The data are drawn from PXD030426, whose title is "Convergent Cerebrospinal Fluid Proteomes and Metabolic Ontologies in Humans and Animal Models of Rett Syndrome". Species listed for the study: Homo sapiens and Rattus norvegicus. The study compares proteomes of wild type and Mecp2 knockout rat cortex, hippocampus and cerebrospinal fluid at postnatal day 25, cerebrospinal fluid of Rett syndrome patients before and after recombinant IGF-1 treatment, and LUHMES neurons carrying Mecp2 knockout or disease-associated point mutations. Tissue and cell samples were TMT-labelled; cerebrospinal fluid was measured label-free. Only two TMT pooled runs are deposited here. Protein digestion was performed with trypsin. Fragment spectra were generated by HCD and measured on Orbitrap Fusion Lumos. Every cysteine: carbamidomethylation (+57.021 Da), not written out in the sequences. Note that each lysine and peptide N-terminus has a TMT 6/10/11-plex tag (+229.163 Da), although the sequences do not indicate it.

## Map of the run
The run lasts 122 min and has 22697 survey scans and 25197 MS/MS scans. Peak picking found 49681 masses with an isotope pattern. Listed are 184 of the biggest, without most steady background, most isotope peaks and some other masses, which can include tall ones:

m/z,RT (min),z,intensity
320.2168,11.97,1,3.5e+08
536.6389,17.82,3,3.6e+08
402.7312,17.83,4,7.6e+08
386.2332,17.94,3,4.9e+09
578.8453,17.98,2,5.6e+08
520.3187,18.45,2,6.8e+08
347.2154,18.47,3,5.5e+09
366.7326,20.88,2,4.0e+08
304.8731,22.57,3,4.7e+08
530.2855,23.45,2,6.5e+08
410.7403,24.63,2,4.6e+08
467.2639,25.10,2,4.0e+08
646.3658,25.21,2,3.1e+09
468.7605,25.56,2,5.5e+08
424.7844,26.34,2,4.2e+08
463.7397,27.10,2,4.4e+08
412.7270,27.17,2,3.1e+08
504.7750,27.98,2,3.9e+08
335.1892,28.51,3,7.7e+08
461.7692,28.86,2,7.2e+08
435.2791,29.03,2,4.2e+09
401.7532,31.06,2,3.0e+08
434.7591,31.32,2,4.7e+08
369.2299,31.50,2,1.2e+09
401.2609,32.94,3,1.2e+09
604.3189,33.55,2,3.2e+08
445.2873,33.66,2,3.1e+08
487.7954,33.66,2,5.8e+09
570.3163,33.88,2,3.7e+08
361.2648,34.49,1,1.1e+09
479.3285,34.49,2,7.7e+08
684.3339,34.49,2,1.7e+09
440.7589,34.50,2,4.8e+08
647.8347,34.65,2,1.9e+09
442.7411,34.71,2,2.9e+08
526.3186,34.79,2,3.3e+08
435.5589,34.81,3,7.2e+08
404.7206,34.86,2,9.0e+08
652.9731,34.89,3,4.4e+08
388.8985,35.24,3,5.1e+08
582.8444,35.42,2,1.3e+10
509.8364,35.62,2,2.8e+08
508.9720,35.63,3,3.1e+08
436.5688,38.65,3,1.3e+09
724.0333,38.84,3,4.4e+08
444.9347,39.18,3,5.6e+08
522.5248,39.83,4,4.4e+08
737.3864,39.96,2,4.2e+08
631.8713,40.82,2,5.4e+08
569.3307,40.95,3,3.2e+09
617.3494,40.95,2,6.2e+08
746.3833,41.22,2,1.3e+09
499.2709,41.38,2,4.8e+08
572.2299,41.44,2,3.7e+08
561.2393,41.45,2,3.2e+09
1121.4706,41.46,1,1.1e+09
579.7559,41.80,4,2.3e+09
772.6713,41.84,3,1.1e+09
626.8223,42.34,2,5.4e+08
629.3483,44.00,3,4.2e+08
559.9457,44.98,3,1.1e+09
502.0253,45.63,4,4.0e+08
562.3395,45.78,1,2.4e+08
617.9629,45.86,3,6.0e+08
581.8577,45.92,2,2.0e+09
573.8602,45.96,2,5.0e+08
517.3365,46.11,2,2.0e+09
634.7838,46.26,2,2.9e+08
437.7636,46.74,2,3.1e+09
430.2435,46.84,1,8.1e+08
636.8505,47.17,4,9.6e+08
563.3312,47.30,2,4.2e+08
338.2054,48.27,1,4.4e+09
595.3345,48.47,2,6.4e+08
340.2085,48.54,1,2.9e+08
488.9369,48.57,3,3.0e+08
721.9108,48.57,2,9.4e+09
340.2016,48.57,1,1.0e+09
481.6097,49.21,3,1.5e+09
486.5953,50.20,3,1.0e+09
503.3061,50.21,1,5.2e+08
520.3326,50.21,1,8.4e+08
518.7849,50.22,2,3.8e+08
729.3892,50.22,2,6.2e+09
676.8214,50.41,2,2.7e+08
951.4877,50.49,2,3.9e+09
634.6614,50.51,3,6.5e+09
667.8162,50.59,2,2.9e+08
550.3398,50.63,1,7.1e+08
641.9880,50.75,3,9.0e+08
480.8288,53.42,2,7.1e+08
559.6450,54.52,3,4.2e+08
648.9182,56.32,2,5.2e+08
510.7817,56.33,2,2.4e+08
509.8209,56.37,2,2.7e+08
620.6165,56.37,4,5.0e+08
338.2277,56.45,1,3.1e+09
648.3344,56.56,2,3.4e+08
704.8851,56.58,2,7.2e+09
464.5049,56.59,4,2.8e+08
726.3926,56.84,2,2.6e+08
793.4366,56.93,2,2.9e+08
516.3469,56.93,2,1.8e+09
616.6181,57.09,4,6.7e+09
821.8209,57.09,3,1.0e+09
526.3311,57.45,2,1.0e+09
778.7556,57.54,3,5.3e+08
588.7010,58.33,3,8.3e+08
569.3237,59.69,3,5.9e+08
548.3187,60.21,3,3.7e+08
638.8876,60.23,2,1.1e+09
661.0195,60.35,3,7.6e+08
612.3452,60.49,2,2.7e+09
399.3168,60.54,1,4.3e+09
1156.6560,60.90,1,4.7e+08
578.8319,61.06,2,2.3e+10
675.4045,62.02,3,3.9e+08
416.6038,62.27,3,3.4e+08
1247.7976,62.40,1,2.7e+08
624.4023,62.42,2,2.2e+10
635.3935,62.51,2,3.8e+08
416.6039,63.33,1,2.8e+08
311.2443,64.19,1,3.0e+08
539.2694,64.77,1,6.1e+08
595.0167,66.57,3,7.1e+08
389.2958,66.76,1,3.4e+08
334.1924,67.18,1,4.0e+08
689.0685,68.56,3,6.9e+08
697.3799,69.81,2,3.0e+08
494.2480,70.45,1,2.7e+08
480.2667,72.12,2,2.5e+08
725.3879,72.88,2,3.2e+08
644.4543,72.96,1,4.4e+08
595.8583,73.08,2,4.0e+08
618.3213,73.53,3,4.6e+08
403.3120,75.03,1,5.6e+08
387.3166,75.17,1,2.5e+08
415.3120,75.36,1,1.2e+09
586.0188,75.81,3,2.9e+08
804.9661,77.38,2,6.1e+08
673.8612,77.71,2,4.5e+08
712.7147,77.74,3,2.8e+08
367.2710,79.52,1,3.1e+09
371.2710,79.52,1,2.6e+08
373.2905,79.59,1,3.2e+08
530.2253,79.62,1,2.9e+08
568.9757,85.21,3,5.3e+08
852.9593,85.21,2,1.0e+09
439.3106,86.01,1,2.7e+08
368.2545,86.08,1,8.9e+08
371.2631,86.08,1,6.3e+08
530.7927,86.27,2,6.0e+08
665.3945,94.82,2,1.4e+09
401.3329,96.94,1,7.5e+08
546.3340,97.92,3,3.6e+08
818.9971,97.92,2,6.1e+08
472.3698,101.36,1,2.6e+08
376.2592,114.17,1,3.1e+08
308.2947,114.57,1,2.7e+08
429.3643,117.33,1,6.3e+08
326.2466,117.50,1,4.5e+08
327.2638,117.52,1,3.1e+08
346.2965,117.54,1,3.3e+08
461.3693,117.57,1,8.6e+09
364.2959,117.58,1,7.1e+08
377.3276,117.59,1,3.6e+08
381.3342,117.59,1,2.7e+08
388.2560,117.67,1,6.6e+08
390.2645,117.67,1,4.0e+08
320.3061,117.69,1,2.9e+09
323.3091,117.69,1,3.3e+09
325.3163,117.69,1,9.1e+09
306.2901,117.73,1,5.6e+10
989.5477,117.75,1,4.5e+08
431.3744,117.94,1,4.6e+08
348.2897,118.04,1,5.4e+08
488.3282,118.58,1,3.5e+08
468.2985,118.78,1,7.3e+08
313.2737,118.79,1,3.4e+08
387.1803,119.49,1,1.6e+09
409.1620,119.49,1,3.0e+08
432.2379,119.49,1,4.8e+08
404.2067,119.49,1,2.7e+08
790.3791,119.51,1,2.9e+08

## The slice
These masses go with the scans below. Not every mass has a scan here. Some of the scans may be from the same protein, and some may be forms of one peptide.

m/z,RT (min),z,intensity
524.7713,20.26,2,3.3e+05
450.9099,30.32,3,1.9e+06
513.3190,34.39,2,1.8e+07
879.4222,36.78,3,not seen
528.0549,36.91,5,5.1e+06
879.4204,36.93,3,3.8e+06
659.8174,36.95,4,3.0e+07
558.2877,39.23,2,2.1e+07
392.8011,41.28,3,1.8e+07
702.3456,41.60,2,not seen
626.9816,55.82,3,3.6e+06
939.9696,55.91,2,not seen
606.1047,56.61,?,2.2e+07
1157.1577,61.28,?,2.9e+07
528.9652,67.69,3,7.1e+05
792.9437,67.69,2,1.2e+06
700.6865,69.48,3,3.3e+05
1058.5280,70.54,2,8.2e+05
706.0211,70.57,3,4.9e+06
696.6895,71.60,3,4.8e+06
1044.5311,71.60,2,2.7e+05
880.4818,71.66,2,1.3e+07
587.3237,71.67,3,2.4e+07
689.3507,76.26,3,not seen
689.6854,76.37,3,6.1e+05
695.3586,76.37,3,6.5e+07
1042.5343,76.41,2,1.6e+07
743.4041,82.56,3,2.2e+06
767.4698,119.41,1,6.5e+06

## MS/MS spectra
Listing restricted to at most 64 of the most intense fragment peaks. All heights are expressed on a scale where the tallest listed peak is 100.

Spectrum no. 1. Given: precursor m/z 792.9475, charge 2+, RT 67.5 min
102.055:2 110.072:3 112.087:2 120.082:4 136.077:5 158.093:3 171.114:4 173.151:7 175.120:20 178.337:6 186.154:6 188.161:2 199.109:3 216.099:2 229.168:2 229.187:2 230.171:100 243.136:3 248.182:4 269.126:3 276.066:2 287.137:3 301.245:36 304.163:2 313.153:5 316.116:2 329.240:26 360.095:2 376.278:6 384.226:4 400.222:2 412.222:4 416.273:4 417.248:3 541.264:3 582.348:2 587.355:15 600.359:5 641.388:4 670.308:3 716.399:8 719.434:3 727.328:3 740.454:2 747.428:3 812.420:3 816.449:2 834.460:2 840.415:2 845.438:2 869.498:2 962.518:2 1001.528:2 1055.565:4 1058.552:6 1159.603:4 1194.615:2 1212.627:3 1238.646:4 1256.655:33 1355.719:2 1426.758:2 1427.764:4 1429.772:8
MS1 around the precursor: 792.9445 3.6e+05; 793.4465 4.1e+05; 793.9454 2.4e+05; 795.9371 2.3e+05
Labelled peaks:
230.171 whole tag
301.245 a1
1256.655 y12
329.240 b1
175.120 y1
587.355 y5
716.399 y6
1058.552 y10
313.153 int PTGG
412.222 int PTGGV
1238.646 y12-18
1159.603 y11
641.388 b5
1055.565 b9
171.114 int GL
199.109 int PT
541.264 int PTGGVE
287.137 y2-17
243.136 int LE
158.093 y1-17
417.248 y3
869.498 b7
845.438 y7
304.163 y2
1001.528 y9
216.099 int TGG
102.055 imm(E)
316.116 int EEG
740.454 b6
400.222 y3-17
112.087 imm(R-17)
Rank 1: VPTGGVEEGLLER (confidence 90%)

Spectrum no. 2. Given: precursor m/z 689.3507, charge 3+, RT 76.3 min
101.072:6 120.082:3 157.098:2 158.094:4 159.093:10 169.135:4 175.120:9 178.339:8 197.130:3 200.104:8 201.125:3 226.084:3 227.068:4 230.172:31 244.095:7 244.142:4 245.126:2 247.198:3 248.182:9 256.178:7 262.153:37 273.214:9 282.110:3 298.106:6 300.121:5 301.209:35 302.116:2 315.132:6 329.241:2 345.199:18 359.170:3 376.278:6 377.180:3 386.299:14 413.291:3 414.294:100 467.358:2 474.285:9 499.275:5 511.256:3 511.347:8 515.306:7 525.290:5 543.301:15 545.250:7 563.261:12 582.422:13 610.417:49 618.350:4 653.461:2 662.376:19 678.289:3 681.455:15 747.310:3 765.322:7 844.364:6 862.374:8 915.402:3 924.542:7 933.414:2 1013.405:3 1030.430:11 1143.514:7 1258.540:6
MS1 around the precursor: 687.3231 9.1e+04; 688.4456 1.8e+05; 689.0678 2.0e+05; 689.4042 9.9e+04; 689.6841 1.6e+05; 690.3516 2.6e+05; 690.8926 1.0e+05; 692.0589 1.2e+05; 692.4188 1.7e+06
Labelled peaks: none
Rank 1: unidentified

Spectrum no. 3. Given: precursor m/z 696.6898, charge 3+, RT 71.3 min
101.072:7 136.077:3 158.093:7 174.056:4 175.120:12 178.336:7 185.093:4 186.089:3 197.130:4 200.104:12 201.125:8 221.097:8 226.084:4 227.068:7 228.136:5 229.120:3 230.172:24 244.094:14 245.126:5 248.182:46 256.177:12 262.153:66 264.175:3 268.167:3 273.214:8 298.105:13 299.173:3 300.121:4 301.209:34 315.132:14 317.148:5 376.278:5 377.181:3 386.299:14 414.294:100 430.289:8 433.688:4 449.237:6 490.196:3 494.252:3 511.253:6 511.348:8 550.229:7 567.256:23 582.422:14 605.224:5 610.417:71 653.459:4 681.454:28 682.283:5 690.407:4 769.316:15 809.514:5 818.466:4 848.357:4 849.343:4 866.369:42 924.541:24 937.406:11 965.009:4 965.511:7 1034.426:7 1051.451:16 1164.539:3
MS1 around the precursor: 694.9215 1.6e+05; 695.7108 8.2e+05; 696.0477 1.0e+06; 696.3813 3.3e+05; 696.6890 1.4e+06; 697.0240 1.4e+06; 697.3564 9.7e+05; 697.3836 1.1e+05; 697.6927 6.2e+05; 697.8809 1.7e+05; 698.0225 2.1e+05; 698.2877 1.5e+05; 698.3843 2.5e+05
Labelled peaks:
414.294 b2
610.417 b4
262.153 y2
866.369 y7
301.209 b1
681.454 b5
924.541 b7
230.172 whole tag
567.256 y4
1051.451 y9
769.316 y6
386.299 a2
244.094 int QD
315.132 int AQD
582.422 a4
200.104 int AQ
175.120 y1
937.406 y8
201.125 int DL-28
511.348 b3
273.214 a1
550.229 y4-17
158.093 y1-17
101.072 imm(Q)
1034.426 y9-17
511.253 int PVAQD
809.514 b6
682.283 y5
605.224 int PSDW(kyn)D
228.136 int LN
245.126 y2-17
848.357 y7-18
185.093 int PS
849.343 y7-17
197.130 int PV
433.688 y7^2+
653.459 a5
300.121 int PSD
490.196 int PSDW(kyn)
229.120 int DL
268.167 int PVA
186.089 int NA
377.181 y3
1164.539 y10
299.173 int VAQ
Rank 1: AIPVAQDLNAPSDW(kyn)DSR (confidence 90%)

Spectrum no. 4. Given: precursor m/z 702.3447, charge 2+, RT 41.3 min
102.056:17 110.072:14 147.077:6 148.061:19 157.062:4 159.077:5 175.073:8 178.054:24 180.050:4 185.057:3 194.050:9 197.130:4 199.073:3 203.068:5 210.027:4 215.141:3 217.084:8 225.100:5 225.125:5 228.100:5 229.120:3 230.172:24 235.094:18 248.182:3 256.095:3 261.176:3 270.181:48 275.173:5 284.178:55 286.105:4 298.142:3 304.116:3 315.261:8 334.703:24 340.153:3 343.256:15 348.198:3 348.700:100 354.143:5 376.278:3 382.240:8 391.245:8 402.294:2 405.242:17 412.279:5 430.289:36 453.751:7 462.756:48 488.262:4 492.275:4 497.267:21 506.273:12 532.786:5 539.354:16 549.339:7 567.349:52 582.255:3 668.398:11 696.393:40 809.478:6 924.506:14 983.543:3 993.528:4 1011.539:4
Labelled peaks:
567.349 b3
462.756 b6^2+
696.393 b4
430.289 b2
230.172 whole tag
497.267 b7-18^2+
148.061 y1
235.094 y2
102.056 imm(E)
405.242 b5^2+
539.354 a3
343.256 b1
924.506 b6
110.072 imm(H)
506.273 b7^2+
668.398 a4
315.261 a1
217.084 y2-18
175.073 int SS
453.751 b6-18^2+
549.339 b3-18
809.478 b5
147.077 int SS-28
159.077 int SA
412.279 b2-18
225.100 int SH
203.068 int DS
354.143 int SHE
532.786 b8-18^2+
993.528 b7-18
157.062 int SS-18
1011.539 b7
229.120 int LD
304.116 y3-18
185.057 int DS-18
983.543 a7
402.294 a2
Rank 1: ISHELDSASSE (confidence 99%)

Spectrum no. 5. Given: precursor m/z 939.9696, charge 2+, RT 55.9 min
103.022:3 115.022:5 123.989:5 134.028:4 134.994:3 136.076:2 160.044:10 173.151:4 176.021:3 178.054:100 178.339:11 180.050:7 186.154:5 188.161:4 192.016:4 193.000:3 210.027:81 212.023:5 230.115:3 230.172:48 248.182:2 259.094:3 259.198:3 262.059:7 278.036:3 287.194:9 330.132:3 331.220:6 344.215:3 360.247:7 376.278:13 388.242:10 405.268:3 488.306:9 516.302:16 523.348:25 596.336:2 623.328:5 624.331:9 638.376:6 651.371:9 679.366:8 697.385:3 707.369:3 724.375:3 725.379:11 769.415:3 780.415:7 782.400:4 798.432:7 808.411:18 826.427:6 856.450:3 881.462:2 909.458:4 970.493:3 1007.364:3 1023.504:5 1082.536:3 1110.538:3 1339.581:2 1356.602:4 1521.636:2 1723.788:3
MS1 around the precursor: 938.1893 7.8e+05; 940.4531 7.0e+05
Labelled peaks:
230.172 whole tag
523.348 y2
808.411 b5
516.302 b3
376.278 y1
388.242 b2
651.371 a4
287.194 b1
488.306 a3
679.366 b4
360.247 a2
780.415 a5
638.376 y3
1023.504 b7
1356.602 b10
909.458 b6
1110.538 b8
769.415 y4
856.450 y5
259.198 a1
970.493 y6
1082.536 a8
136.076 imm(Y)
881.462 a6
1339.581 b10-17
Rank 1: GTQYETNSMDFK (confidence 99%)

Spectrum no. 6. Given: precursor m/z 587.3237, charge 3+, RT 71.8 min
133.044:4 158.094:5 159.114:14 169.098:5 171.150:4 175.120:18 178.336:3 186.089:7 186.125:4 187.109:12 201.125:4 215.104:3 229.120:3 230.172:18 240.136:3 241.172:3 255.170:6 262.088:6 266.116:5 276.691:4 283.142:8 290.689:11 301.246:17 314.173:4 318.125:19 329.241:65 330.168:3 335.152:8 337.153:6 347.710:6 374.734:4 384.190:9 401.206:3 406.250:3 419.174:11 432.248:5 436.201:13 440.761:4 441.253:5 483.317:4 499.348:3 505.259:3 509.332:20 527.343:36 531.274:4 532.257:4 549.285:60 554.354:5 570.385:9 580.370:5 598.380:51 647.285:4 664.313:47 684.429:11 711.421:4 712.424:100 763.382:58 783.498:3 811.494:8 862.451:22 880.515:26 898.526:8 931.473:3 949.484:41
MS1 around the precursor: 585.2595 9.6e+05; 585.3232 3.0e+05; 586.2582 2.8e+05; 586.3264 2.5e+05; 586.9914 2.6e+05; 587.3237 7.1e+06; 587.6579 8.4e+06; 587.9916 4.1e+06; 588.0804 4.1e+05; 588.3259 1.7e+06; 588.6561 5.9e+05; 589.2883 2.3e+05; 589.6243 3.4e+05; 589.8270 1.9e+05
Labelled peaks:
712.424 b5
329.241 b1
549.285 y4
763.382 y6
598.380 b4
664.313 y5
949.484 y8
527.343 b3
880.515 b7-18
862.451 y7
509.332 b3-18
318.125 y2-17
175.120 y1
230.172 whole tag
301.246 a1
159.114 int VS-28
436.201 y3
187.109 int VS
419.174 y3-17
684.429 a5
570.385 a4
384.190 int PTAN
898.526 b7
335.152 y2
811.494 b6
186.089 int AN
262.088 int TC
169.098 int VS-18
580.370 b4-18
158.094 y1-17
532.257 y4-17
647.285 y5-17
314.173 int VVD
201.125 int DL-28
531.274 y4-18
133.044 imm(C(cam))
783.498 a6
215.104 int VD
499.348 a3
229.120 int DL
330.168 int DLT
931.473 y8-18
401.206 int SVVD
Rank 1: VPTANVSVVDLTCR (confidence 99%)

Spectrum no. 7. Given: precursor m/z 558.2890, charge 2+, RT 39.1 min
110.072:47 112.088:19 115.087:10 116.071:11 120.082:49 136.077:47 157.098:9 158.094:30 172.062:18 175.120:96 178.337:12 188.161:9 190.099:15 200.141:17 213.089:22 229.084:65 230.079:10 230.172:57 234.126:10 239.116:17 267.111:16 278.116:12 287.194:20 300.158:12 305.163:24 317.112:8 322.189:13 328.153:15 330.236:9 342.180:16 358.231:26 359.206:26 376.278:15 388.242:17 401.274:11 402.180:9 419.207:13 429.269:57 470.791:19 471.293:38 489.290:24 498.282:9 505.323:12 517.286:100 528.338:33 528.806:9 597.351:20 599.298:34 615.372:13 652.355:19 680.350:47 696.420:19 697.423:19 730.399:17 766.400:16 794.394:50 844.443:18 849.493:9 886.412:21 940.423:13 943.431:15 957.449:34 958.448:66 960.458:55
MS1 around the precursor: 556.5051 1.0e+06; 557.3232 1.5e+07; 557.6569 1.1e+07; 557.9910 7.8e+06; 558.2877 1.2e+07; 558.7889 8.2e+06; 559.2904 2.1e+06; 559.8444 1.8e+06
Labelled peaks:
517.286 b3
175.120 y1
230.172 whole tag
794.394 b5
120.082 imm(F)
136.077 imm(Y)
680.350 b4
599.298 y4
158.094 y1-17
305.163 y2-17
489.290 a3
287.194 b1
652.355 a4
112.088 imm(R-17)
388.242 b2
766.400 a5
322.189 y2
419.207 y3-17
Rank 1: GTEYNFR (confidence 99%)

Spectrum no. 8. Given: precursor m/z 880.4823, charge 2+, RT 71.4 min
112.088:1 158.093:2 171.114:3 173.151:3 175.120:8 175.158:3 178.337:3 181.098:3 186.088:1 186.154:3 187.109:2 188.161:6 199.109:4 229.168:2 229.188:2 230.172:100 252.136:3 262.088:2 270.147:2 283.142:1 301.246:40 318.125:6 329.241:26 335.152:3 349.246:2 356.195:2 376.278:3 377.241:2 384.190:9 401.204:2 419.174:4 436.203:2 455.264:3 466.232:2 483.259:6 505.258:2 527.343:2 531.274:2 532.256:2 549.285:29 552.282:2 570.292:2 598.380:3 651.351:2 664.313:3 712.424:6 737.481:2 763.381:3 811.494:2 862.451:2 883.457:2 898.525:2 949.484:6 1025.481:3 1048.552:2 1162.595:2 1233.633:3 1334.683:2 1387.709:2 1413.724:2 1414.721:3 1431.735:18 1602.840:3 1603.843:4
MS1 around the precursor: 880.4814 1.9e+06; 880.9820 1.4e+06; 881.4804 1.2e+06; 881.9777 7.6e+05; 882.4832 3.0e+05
The same neutral mass as scan 6, in a different charge state and at about the same time. The peaks in common include scan 6's y1, y2, y3, y4, y5, y6, y7 and y8.
Labelled peaks:
230.172 whole tag
301.246 a1
549.285 y4
329.241 b1
1431.735 y13
384.190 int PTAN
175.120 y1
712.424 b5
949.484 y8
483.259 int PTANV
318.125 y2-17
419.174 y3-17
199.109 int PT
252.136 int PTA-18
664.313 y5
171.114 int PT-28
181.098 int PT-18
598.380 b4
335.152 y2
1414.721 y13-17
1233.633 y11
763.381 y6
1162.595 y10
1048.552 y9
570.292 int PTANVS
898.525 b7
1413.724 y13-18
527.343 b3
262.088 int TC
187.109 int VS
270.147 int PTA
436.203 y3
1334.683 y12
158.093 y1-17
862.451 y7
531.274 y4-18
532.256 y4-17
811.494 b6
401.204 int SVVD
186.088 int AN
112.088 imm(R-17)
Rank 1: VPTANVSVVDLTCR (confidence 99%)

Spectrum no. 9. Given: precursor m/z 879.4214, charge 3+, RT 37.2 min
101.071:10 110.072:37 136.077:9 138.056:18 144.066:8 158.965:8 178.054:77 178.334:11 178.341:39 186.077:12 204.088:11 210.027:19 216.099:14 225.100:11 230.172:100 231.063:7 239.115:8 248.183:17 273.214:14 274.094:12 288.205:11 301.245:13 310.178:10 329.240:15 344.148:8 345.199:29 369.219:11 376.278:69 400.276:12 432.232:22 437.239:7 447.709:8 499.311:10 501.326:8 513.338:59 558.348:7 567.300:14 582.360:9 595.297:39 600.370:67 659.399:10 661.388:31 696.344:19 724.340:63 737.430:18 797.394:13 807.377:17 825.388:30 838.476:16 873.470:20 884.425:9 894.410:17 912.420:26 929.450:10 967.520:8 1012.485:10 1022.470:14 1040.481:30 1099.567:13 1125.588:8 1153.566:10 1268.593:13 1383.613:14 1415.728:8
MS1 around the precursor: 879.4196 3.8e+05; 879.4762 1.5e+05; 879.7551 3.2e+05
Labelled peaks:
230.172 whole tag
376.278 y1
600.370 y3
724.340 b4
513.338 y2
595.297 b3
110.072 imm(H)
1040.481 b7
825.388 b5
345.199 b1
912.420 b6
432.232 b2
696.344 a4
737.430 y4
807.377 b5-18
894.410 b6-18
838.476 y5
567.300 a3
1383.613 b10
1022.470 b7-18
216.099 int SQ
797.394 a5
1268.593 b9
225.100 int HS
369.219 y4^2+
1012.485 y16-18^2+
1153.566 b8
101.071 imm(Q)
582.360 y3-18
884.425 a6
136.077 imm(Y)
239.115 int TH
344.148 int LDD
1125.588 y8
967.520 y6
231.063 int DD
Rank 1: DSYETSQLDDQSAETHSHK (confidence 99%)

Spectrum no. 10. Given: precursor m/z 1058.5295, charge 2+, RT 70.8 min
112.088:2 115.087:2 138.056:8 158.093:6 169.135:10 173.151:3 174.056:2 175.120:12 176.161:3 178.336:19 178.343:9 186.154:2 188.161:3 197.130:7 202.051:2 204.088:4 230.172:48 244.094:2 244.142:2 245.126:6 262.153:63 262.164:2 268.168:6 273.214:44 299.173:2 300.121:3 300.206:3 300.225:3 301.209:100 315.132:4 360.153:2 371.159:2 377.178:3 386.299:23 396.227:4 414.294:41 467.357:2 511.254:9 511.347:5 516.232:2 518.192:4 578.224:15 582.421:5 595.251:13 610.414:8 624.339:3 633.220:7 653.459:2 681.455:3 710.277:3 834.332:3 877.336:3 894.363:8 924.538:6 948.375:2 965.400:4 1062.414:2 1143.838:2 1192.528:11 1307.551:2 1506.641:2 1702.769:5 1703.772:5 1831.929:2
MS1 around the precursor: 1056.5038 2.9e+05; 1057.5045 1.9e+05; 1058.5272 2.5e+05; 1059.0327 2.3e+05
Relative to scan 3, this peptide measures about 28.00 Da heavier. Shared peaks include scan 3's b2, b3, b4, b5, b7, y1, y2 and y3. Shifted by that mass: that scan's y4 to 595.251, y5 to 710.277, y7 to 894.363, y8 to 965.400, y10 to 1192.528.
Labelled peaks:
301.209 b1
262.153 y2
230.172 whole tag
273.214 a1
414.294 b2
386.299 a2
578.224 y4-17
595.251 y4
175.120 y1
1192.528 y10
169.135 int PV-28
511.254 int PVAQD
610.414 b4
894.363 y7
633.220 int PSDW(diox)D
197.130 int PV
158.093 y1-17
245.126 y2-17
268.168 int PVA
924.538 b7
1703.772 y15 isotope
511.347 b3
582.421 a4
1702.769 y15
396.227 int PVAQ
315.132 int AQD
965.400 y8
518.192 int PSDW(diox)
877.336 y7-17
300.121 int PSD
377.178 y3
624.339 int PVAQDL
681.455 b5
710.277 y5
1506.641 y13
948.375 y8-17
244.094 int QD
299.173 int VAQ
1307.551 y11
360.153 y3-17
653.459 a5
371.159 int APSD
112.088 imm(R-17)
1062.414 y9-17
244.142 y2-18
Rank 1: AIPVAQDLNAPSDW(diox)DSR (confidence 90%)

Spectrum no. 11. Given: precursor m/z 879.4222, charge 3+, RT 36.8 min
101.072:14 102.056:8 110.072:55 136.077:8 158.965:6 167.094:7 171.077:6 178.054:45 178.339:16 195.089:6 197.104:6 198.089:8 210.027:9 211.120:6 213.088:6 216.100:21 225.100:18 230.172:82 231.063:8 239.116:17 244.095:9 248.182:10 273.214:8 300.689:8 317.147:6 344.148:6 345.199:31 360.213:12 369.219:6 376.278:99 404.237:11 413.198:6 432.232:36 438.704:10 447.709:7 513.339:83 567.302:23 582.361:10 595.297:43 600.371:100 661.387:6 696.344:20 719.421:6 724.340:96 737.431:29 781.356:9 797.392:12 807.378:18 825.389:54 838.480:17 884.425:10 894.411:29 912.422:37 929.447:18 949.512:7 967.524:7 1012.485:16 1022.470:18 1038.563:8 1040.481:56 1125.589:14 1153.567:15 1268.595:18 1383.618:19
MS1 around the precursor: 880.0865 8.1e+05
Same precursor as scan 9 and at about the same time. Recurring here: scan 9's y1, y2, y3, y4, y4^2+, y5, y6 and y8.
Labelled peaks:
600.371 y3
376.278 y1
724.340 b4
513.339 y2
230.172 whole tag
1040.481 b7
110.072 imm(H)
825.389 b5
595.297 b3
912.422 b6
432.232 b2
345.199 b1
737.431 y4
894.411 b6-18
567.302 a3
216.100 int SQ
696.344 a4
1383.618 b10
1268.595 b9
225.100 int HS
1022.470 b7-18
807.378 b5-18
239.116 int TH
838.480 y5
1012.485 y16-18^2+
1153.567 b8
101.072 imm(Q)
1125.589 y8
360.213 y4-18^2+
797.392 a5
404.237 a2
884.425 a6
582.361 y3-18
244.095 int DQ
1038.563 y7
300.689 y3^2+
231.063 int DD
136.077 imm(Y)
198.089 int SQ-18
102.056 imm(E)
967.524 y6
949.512 y6-18
211.120 int TH-28
344.148 int LDD
719.421 y4-18
317.147 int TSQ
197.104 int HS-28
369.219 y4^2+
Rank 1: DSYETSQLDDQSAETHSHK (confidence 99%)

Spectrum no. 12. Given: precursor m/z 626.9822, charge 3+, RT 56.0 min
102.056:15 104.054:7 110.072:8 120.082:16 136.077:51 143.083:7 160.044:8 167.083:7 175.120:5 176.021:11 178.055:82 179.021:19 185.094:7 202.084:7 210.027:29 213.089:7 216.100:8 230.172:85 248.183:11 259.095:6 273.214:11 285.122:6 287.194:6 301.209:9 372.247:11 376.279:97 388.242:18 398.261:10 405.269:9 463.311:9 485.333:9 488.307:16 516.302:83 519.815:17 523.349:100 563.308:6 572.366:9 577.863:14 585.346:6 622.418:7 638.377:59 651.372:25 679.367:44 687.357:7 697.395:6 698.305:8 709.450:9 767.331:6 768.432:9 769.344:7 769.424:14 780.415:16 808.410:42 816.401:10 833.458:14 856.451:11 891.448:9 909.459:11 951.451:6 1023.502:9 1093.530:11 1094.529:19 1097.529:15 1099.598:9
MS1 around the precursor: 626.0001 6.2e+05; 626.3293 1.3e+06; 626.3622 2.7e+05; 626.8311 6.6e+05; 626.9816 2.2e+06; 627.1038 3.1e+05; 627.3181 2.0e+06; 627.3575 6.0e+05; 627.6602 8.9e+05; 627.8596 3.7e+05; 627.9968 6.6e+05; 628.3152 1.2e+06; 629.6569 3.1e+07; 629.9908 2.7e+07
The same neutral mass as scan 5, in a different charge state and at about the same time. Recurring here: scan 5's b5, b6, b7, y1, y2, y3, y4 and y5.
Labelled peaks:
523.349 y2
376.279 y1
230.172 whole tag
516.302 b3
638.377 y3
136.077 imm(Y)
679.367 b4
808.410 b5
651.372 a4
388.242 b2
780.415 a5
120.082 imm(F)
488.307 a3
102.056 imm(E)
769.424 y4
909.459 b6
856.451 y5
1023.502 b7
891.448 b6-18
216.100 int TN
104.054 imm(M)
202.084 int NS
287.194 b1
Rank 1: GTQYETNSMDFK (confidence 99%)

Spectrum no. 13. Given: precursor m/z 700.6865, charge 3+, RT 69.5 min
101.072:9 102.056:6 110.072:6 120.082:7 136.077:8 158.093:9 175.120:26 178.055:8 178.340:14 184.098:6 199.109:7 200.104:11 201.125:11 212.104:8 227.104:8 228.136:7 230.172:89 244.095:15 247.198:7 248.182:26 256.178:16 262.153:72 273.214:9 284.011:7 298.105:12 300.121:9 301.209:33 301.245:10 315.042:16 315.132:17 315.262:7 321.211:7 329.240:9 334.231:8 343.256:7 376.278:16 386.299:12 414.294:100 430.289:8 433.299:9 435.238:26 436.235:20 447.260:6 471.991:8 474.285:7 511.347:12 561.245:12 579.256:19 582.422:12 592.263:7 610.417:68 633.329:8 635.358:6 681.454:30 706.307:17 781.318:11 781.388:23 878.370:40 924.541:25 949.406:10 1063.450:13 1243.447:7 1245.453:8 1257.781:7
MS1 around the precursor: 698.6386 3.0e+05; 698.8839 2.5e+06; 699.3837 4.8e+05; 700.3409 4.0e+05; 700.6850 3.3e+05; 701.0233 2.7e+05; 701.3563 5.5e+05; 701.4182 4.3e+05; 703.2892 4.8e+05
Compared with scan 3, this peptide measures about 11.99 Da heavier. The peaks in common include that scan's b1, b2, b3, b4, b5, b7, y1 and y2. Moved by the same mass: that scan's y4 to 579.256, y6 to 781.318, y7 to 878.370, y8 to 949.406, y9 to 1063.450.
Labelled peaks:
414.294 b2
230.172 whole tag
262.153 y2
610.417 b4
878.370 y7
301.209 b1
681.454 b5
175.120 y1
924.541 b7
579.256 y4
315.132 int AQD
244.095 int QD
1063.450 y9
386.299 a2
561.245 y4-18
582.422 a4
511.347 b3
200.104 int AQ
781.318 y6
949.406 y8
273.214 a1
158.093 y1-17
101.072 imm(Q)
300.121 int PSD
228.136 int LN
Rank 1: AIPVAQDLNAPSDW(ox)DSR (confidence 75%)

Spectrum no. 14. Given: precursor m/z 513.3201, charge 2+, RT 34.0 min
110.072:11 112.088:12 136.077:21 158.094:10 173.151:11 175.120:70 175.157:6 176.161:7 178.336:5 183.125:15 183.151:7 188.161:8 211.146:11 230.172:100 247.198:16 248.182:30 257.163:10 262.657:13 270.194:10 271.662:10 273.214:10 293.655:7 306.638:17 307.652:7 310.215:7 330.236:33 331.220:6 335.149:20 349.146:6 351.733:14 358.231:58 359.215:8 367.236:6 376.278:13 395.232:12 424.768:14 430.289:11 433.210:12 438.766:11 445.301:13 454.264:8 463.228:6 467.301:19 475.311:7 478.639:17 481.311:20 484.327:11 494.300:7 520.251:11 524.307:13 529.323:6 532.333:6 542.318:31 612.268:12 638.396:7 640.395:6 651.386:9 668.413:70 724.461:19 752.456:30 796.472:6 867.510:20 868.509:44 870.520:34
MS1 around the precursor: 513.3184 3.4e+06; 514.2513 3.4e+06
Labelled peaks:
230.172 whole tag
175.120 y1
668.413 y6
358.231 b1
330.236 a1
542.318 b3
752.456 b5
467.301 y4-17
724.461 a5
524.307 b3-18
395.232 int PSPL
112.088 imm(R-17)
484.327 y4
257.163 y2-17
158.094 y1-17
651.386 y6-17
310.215 int PLV
494.300 int PSPLV
Rank 1: QPSPLVR (confidence 90%)

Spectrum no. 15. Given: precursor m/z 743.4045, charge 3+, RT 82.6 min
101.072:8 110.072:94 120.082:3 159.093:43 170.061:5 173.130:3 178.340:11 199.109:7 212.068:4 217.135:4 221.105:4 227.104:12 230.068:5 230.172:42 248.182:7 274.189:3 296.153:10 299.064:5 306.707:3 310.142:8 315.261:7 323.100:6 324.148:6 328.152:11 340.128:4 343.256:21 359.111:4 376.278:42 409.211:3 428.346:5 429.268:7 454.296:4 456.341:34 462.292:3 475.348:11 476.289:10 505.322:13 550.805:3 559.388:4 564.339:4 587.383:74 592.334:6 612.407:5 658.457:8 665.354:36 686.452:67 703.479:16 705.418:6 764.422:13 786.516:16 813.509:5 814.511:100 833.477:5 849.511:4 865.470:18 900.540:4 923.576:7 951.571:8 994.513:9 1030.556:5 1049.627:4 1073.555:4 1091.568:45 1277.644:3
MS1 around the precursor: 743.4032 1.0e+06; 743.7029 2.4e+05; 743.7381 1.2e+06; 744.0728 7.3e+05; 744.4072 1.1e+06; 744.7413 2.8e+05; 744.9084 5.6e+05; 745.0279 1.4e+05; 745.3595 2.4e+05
Labelled peaks:
814.511 b5
110.072 imm(H)
587.383 b3
686.452 b4
1091.568 y7
159.093 imm(W)
230.172 whole tag
376.278 y1
665.354 y3
456.341 b2
343.256 b1
865.470 y5
786.516 a5
764.422 y4
505.322 y2
227.104 int PE
328.152 int PET
296.153 int HW-28
476.289 b6^2+
994.513 y6
658.457 a4
951.571 b6
310.142 int PET-18
101.072 imm(Q)
923.576 a6
199.109 int PE-28
315.261 a1
324.148 int HW
428.346 a2
559.388 a3
1073.555 y7-18
1277.644 y8
Rank 1: LIMVQHWPETVCEK (confidence 99%)

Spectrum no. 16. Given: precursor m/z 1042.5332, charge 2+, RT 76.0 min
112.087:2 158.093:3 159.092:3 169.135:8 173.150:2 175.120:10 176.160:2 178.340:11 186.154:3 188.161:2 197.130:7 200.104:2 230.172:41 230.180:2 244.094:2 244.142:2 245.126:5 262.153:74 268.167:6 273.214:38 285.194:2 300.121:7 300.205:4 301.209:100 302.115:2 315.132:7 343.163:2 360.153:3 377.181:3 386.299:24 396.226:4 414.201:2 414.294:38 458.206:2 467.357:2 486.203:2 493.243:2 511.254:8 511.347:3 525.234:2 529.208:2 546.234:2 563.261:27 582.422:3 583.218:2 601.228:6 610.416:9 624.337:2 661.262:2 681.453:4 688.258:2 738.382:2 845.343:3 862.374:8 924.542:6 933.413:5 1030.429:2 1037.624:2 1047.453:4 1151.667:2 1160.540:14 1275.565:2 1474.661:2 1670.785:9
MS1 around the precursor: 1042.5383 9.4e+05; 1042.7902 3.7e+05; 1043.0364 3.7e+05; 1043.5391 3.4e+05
Relative to scan 3, the neutral mass is about 4.00 Da lighter. Shared peaks include scan 3's b2, b3, b4, b5, b7, y1, y2 and y3. Moved by the same mass: scan 3's y4 to 563.261, y7 to 862.374, y8 to 933.413, y9 to 1047.453, y10 to 1160.540.
Labelled peaks:
301.209 b1
262.153 y2
230.172 whole tag
273.214 a1
414.294 b2
563.261 y4
386.299 a2
1160.540 y10
175.120 y1
610.416 b4
1670.785 y15
169.135 int PV-28
862.374 y7
511.254 int PVAQD
197.130 int PV
300.121 int PSD
315.132 int AQD
924.542 b7
601.228 int PSDWD
268.167 int PVA
933.413 y8
245.126 y2-17
1047.453 y9
681.453 b5
396.226 int PVAQ
158.093 y1-17
377.181 y3
845.343 y7-17
159.092 imm(W)
582.422 a4
511.347 b3
360.153 y3-17
302.115 int DW
458.206 y8-18^2+
112.087 imm(R-17)
1151.667 b9
1474.661 y13
546.234 y4-17
1275.565 y11
661.262 y5-17
414.201 int VAQD
244.094 int QD
1030.429 y9-17
244.142 y2-18
624.337 int PVAQDL
486.203 int PSDW
200.104 int AQ
1037.624 b8
343.163 int DLN
688.258 int PSDWDS
Rank 1: AIPVAQDLNAPSDWDSR (confidence 99%)

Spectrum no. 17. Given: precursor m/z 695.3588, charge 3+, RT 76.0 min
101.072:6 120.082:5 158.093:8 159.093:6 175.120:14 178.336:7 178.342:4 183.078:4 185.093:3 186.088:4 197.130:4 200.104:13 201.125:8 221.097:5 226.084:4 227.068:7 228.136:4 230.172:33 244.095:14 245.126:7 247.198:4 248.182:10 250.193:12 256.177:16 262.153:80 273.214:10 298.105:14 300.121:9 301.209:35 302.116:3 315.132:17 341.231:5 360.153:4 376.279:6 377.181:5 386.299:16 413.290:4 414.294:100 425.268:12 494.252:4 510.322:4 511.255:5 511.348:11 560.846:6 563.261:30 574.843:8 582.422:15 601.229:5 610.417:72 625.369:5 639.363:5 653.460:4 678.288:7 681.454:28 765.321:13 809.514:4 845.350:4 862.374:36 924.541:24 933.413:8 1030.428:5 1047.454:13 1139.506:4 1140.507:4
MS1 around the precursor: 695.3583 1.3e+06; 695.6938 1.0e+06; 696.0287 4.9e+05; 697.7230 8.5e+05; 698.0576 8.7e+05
Same neutral mass as scan 16, at another charge and at about the same time. The peaks in common include scan 16's b7, y1, y2, y3, y4, y7, y8 and y9.
Labelled peaks:
414.294 b2
262.153 y2
610.417 b4
862.374 y7
301.209 b1
230.172 whole tag
563.261 y4
681.454 b5
924.541 b7
315.132 int AQD
386.299 a2
582.422 a4
244.095 int QD
175.120 y1
1047.454 y9
200.104 int AQ
765.321 y6
511.348 b3
273.214 a1
300.121 int PSD
933.413 y8
158.093 y1-17
678.288 y5
245.126 y2-17
159.093 imm(W)
101.072 imm(Q)
601.229 int PSDWD
511.255 int PVAQD
1030.428 y9-17
377.181 y3
186.088 int NA
653.460 a5
809.514 b6
197.130 int PV
845.350 y7-17
228.136 int LN
360.153 y3-17
185.093 int PS
302.116 int DW
Rank 1: AIPVAQDLNAPSDWDSR (confidence 99%)

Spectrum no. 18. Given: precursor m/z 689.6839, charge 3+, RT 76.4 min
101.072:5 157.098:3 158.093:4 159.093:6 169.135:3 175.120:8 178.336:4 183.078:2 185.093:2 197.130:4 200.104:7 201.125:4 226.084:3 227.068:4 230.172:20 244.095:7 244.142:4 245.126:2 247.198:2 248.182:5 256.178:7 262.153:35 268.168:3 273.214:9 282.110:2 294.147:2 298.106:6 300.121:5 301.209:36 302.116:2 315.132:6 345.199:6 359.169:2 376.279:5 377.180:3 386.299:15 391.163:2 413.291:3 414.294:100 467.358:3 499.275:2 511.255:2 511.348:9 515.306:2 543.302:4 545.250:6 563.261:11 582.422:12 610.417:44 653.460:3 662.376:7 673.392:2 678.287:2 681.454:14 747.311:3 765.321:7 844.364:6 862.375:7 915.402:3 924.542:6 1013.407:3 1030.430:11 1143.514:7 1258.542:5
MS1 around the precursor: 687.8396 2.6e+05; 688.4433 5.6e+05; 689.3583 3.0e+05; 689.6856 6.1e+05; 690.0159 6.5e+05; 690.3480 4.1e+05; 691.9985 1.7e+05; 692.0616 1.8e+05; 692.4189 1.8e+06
Compared with scan 16, this peptide measures about 17.02 Da lighter. Shared peaks include that scan's b4, b5, b7, y1, y2, y3, y4 and y7. Moved by the same mass: that scan's y9 to 1030.430, y10 to 1143.514, y11 to 1258.542.
Labelled peaks:
414.294 b2
610.417 b4
301.209 b1
262.153 y2
230.172 whole tag
386.299 a2
681.454 b5
582.422 a4
1030.430 y9
563.261 y4
273.214 a1
511.348 b3
175.120 y1
862.375 y7
200.104 int AQ
244.095 int QD
1143.514 y10
765.321 y6
159.093 imm(W)
315.132 int AQD
844.364 y7-18
545.250 y4-18
924.542 b7
101.072 imm(Q)
1258.542 y11
300.121 int PSD
244.142 y2-18
197.130 int PV
158.093 y1-17
169.135 int PV-28
377.180 y3
1013.407 y9-17
915.402 y8-18
653.460 a5
747.311 y6-18
268.168 int PVA
157.098 int PS-28
511.255 int PVAQD
245.126 y2-17
302.116 int DW
282.110 int PSD-18
185.093 int PS
678.287 y5
359.169 y3-18
Rank 1: AIPVAQDLN(-nh3)APSDWDSR (confidence 75%)

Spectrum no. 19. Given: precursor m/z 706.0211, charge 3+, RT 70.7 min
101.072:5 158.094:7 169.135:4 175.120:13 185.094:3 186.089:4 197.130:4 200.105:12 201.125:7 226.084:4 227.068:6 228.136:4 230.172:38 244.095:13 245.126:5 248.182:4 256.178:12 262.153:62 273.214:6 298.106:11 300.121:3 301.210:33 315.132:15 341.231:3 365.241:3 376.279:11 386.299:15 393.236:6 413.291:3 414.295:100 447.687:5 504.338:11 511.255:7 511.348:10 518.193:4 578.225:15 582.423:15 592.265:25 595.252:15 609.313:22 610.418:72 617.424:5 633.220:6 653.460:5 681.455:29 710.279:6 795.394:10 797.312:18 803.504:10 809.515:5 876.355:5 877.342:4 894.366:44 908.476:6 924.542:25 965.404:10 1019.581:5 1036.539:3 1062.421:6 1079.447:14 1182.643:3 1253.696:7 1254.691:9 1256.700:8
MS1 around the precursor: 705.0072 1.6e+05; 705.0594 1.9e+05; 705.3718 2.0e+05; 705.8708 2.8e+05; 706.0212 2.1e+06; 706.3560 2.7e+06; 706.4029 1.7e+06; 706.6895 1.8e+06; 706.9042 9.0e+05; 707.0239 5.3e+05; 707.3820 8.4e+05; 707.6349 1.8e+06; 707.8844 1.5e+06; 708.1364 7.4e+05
Same neutral mass as scan 10, in a different charge state and at about the same time. Shared peaks include scan 10's b5, b7, y1, y2, y4, y5, y7 and y8.
Labelled peaks:
414.295 b2
610.418 b4
262.153 y2
894.366 y7
230.172 whole tag
301.210 b1
681.455 b5
924.542 b7
797.312 y6
315.132 int AQD
595.252 y4
578.225 y4-17
386.299 a2
582.423 a4
1079.447 y9
175.120 y1
244.095 int QD
200.105 int AQ
511.348 b3
965.404 y8
511.255 int PVAQD
158.094 y1-17
633.220 int PSDW(diox)D
1062.421 y9-17
273.214 a1
710.279 y5
101.072 imm(Q)
809.515 b6
245.126 y2-17
447.687 y7^2+
653.460 a5
876.355 y7-18
877.342 y7-17
228.136 int LN
197.130 int PV
169.135 int PV-28
186.089 int NA
518.193 int PSDW(diox)
300.121 int PSD
185.094 int PS
Rank 1: AIPVAQDLNAPSDW(diox)DSR (confidence 90%)

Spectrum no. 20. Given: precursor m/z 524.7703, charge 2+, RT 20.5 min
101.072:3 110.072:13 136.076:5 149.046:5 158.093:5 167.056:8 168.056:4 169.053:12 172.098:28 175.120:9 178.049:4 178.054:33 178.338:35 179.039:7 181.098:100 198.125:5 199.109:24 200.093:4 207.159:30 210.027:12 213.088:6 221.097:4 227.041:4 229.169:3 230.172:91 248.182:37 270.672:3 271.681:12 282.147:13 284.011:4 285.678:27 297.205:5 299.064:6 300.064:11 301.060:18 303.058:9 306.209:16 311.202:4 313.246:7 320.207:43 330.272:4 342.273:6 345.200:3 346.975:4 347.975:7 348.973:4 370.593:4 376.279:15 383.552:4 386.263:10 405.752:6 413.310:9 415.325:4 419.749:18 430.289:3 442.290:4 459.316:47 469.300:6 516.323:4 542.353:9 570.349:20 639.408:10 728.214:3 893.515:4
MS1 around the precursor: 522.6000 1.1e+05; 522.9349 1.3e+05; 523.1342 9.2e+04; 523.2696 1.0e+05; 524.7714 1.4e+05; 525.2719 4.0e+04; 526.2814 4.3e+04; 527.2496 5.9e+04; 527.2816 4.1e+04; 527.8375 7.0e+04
Labelled peaks: none
Rank 1: unknown

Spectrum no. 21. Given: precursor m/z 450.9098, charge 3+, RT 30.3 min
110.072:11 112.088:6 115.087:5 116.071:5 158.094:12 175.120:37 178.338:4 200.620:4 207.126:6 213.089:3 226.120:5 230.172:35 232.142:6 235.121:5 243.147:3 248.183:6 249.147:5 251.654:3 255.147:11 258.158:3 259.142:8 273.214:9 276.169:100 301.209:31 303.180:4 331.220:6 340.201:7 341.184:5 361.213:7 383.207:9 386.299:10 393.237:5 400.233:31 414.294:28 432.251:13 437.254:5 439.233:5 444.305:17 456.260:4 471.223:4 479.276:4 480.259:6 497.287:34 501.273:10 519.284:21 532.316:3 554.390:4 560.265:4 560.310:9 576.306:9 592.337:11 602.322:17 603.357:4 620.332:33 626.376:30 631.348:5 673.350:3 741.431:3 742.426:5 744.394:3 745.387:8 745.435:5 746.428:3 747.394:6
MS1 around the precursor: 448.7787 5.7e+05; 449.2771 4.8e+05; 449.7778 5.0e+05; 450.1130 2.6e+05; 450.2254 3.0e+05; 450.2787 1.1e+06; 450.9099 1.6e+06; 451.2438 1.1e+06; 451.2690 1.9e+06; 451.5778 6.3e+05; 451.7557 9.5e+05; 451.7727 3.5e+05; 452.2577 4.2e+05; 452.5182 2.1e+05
Labelled peaks:
175.120 y1
230.172 whole tag
497.287 y5
620.332 b4
400.233 y4
519.284 b3
602.322 b4-18
432.251 b2
158.094 y1-17
110.072 imm(H)
592.337 a4
501.273 b3-18
383.207 y4-17
361.213 b1
480.259 y5-17
112.088 imm(R-17)
226.120 int PGA
249.147 y5^2+
303.180 y3
200.620 y4^2+
Rank 1: MASTPHPPGAR (confidence 99%)

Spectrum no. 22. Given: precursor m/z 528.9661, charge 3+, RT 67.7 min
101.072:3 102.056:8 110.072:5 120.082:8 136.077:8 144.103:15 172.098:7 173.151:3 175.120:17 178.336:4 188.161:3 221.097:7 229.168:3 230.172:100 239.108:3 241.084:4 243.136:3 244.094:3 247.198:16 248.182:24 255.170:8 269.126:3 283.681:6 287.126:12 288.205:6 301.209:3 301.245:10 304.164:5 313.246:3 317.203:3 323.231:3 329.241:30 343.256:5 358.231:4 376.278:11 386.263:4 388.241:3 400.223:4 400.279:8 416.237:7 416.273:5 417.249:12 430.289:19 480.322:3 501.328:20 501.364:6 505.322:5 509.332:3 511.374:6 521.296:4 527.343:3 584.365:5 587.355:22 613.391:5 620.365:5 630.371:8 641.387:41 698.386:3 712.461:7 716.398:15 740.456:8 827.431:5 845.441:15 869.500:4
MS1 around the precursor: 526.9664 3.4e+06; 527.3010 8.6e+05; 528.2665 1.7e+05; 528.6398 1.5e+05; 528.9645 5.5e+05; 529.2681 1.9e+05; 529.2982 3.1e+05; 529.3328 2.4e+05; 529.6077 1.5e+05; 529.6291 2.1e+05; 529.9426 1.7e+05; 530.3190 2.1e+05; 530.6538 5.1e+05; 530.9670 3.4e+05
The same neutral mass as scan 1, at another charge and at about the same time. Shared peaks include scan 1's b6, b7, y1, y2, y3, y5, y6 and y7.
Labelled peaks:
230.172 whole tag
641.387 b5
329.241 b1
587.355 y5
175.120 y1
845.441 y7
716.398 y6
417.249 y3
301.245 a1
740.456 b6
102.056 imm(E)
712.461 a6
827.431 y7-18
613.391 a5
304.164 y2
584.365 b4
400.223 y3-17
869.500 b7
527.343 b3
698.386 y6-18
509.332 b3-18
Rank 1: VPTGGVEEGLLER (confidence 99%)

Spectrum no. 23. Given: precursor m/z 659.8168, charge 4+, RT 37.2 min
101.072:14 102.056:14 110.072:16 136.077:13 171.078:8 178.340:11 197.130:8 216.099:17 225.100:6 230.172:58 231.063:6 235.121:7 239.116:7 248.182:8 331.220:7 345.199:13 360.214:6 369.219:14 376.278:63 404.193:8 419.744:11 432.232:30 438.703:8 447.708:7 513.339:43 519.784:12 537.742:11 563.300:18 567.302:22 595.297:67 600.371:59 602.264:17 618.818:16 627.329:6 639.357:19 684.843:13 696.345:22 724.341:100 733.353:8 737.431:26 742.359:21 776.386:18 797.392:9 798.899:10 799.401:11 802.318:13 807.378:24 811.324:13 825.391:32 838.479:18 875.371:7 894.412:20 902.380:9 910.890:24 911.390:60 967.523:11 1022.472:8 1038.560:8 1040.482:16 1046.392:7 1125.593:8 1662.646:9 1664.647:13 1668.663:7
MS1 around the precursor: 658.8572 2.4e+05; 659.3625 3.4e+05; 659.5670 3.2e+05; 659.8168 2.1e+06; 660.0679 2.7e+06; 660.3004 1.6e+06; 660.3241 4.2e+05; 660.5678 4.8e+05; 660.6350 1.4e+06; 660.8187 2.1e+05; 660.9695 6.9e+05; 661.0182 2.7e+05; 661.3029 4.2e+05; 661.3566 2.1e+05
Same neutral mass as scan 9, at another charge and at about the same time. The peaks in common include scan 9's y1, y2, y3, y4, y4^2+, y5, y6 and y8.
Labelled peaks:
724.341 b4
595.297 b3
376.278 y1
600.371 y3
230.172 whole tag
513.339 y2
825.391 b5
432.232 b2
737.431 y4
807.378 b5-18
696.345 a4
567.302 a3
742.359 y11^2+
894.412 b6-18
563.300 y8^2+
838.479 y5
216.099 int SQ
1040.482 b7
110.072 imm(H)
618.818 y9-17^2+
102.056 imm(E)
101.072 imm(Q)
369.219 y4^2+
136.077 imm(Y)
345.199 b1
684.843 y10^2+
519.784 y7^2+
419.744 y5^2+
799.401 y12^2+ isotope
967.523 y6
798.899 y12^2+
797.392 a5
1038.560 y7
1125.593 y8
1022.472 b7-18
733.353 y11-18^2+
239.116 int TH
225.100 int HS
360.214 y4-18^2+
231.063 int DD
627.329 y9^2+
Rank 1: DSYETSQLDDQSAETHSHK (confidence 99%)

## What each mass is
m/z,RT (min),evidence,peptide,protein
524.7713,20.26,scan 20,unknown,-
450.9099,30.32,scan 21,MASTPHPPGAR,QPCT
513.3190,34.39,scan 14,QPSPLVR,NEO1
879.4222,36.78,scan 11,DSYETSQLDDQSAETHSHK,SPP1
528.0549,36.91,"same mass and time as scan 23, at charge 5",DSYETSQLDDQSAETHSHK,SPP1
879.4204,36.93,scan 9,DSYETSQLDDQSAETHSHK,SPP1
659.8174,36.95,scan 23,DSYETSQLDDQSAETHSHK,SPP1
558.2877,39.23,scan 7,GTEYNFR,NEO1
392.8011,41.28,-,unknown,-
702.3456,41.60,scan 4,ISHELDSASSE,SPP1
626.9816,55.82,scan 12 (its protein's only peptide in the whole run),GTQYETNSMDFK,CDH4 (rests on one peptide)
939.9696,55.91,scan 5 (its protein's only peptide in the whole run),GTQYETNSMDFK,CDH4 (rests on one peptide)
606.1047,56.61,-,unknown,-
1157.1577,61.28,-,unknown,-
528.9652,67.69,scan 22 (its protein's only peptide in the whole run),VPTGGVEEGLLER,Immunoglobulin delta heavy chain (P0DOX3) (or a close relative) (rests on one peptide)
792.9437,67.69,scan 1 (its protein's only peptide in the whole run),VPTGGVEEGLLER,Immunoglobulin delta heavy chain (P0DOX3) (or a close relative) (rests on one peptide)
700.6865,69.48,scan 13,AIPVAQDLNAPSDW(ox)DSR (uncertain),"SPP1, if the peptide is right"
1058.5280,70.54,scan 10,AIPVAQDLNAPSDW(diox)DSR,SPP1
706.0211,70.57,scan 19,AIPVAQDLNAPSDW(diox)DSR,SPP1
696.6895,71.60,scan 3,AIPVAQDLNAPSDW(kyn)DSR,SPP1
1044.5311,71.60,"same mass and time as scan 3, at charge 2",AIPVAQDLNAPSDW(kyn)DSR,SPP1
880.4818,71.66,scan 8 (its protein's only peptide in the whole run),VPTANVSVVDLTCR,GAPDH (rests on one peptide)
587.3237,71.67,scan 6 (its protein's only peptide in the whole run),VPTANVSVVDLTCR,GAPDH (rests on one peptide)
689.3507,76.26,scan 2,unknown,-
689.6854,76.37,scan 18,AIPVAQDLN(-nh3)APSDWDSR (uncertain),"SPP1, if the peptide is right"
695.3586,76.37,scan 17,AIPVAQDLNAPSDWDSR,SPP1
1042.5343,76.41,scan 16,AIPVAQDLNAPSDWDSR,SPP1
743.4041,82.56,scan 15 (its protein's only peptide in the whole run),LIMVQHWPETVCEK,RNASET2 (rests on one peptide)
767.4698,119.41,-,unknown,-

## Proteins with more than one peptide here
- Scans 3, 4, 9, 10, 11, 16, 17, 19 and 23: 3 peptides of Osteopontin (SPP1, P10451, Homo sapiens). These scans cover residues 204-220, 223-241 and 302-312 of its 314 residues. Scans 13 and 18 may belong here too.
- Scans 7 and 14: 2 peptides of Neogenin (NEO1, Q92859, Homo sapiens). These scans cover residues 254-260 and 702-708 of its 1461 residues.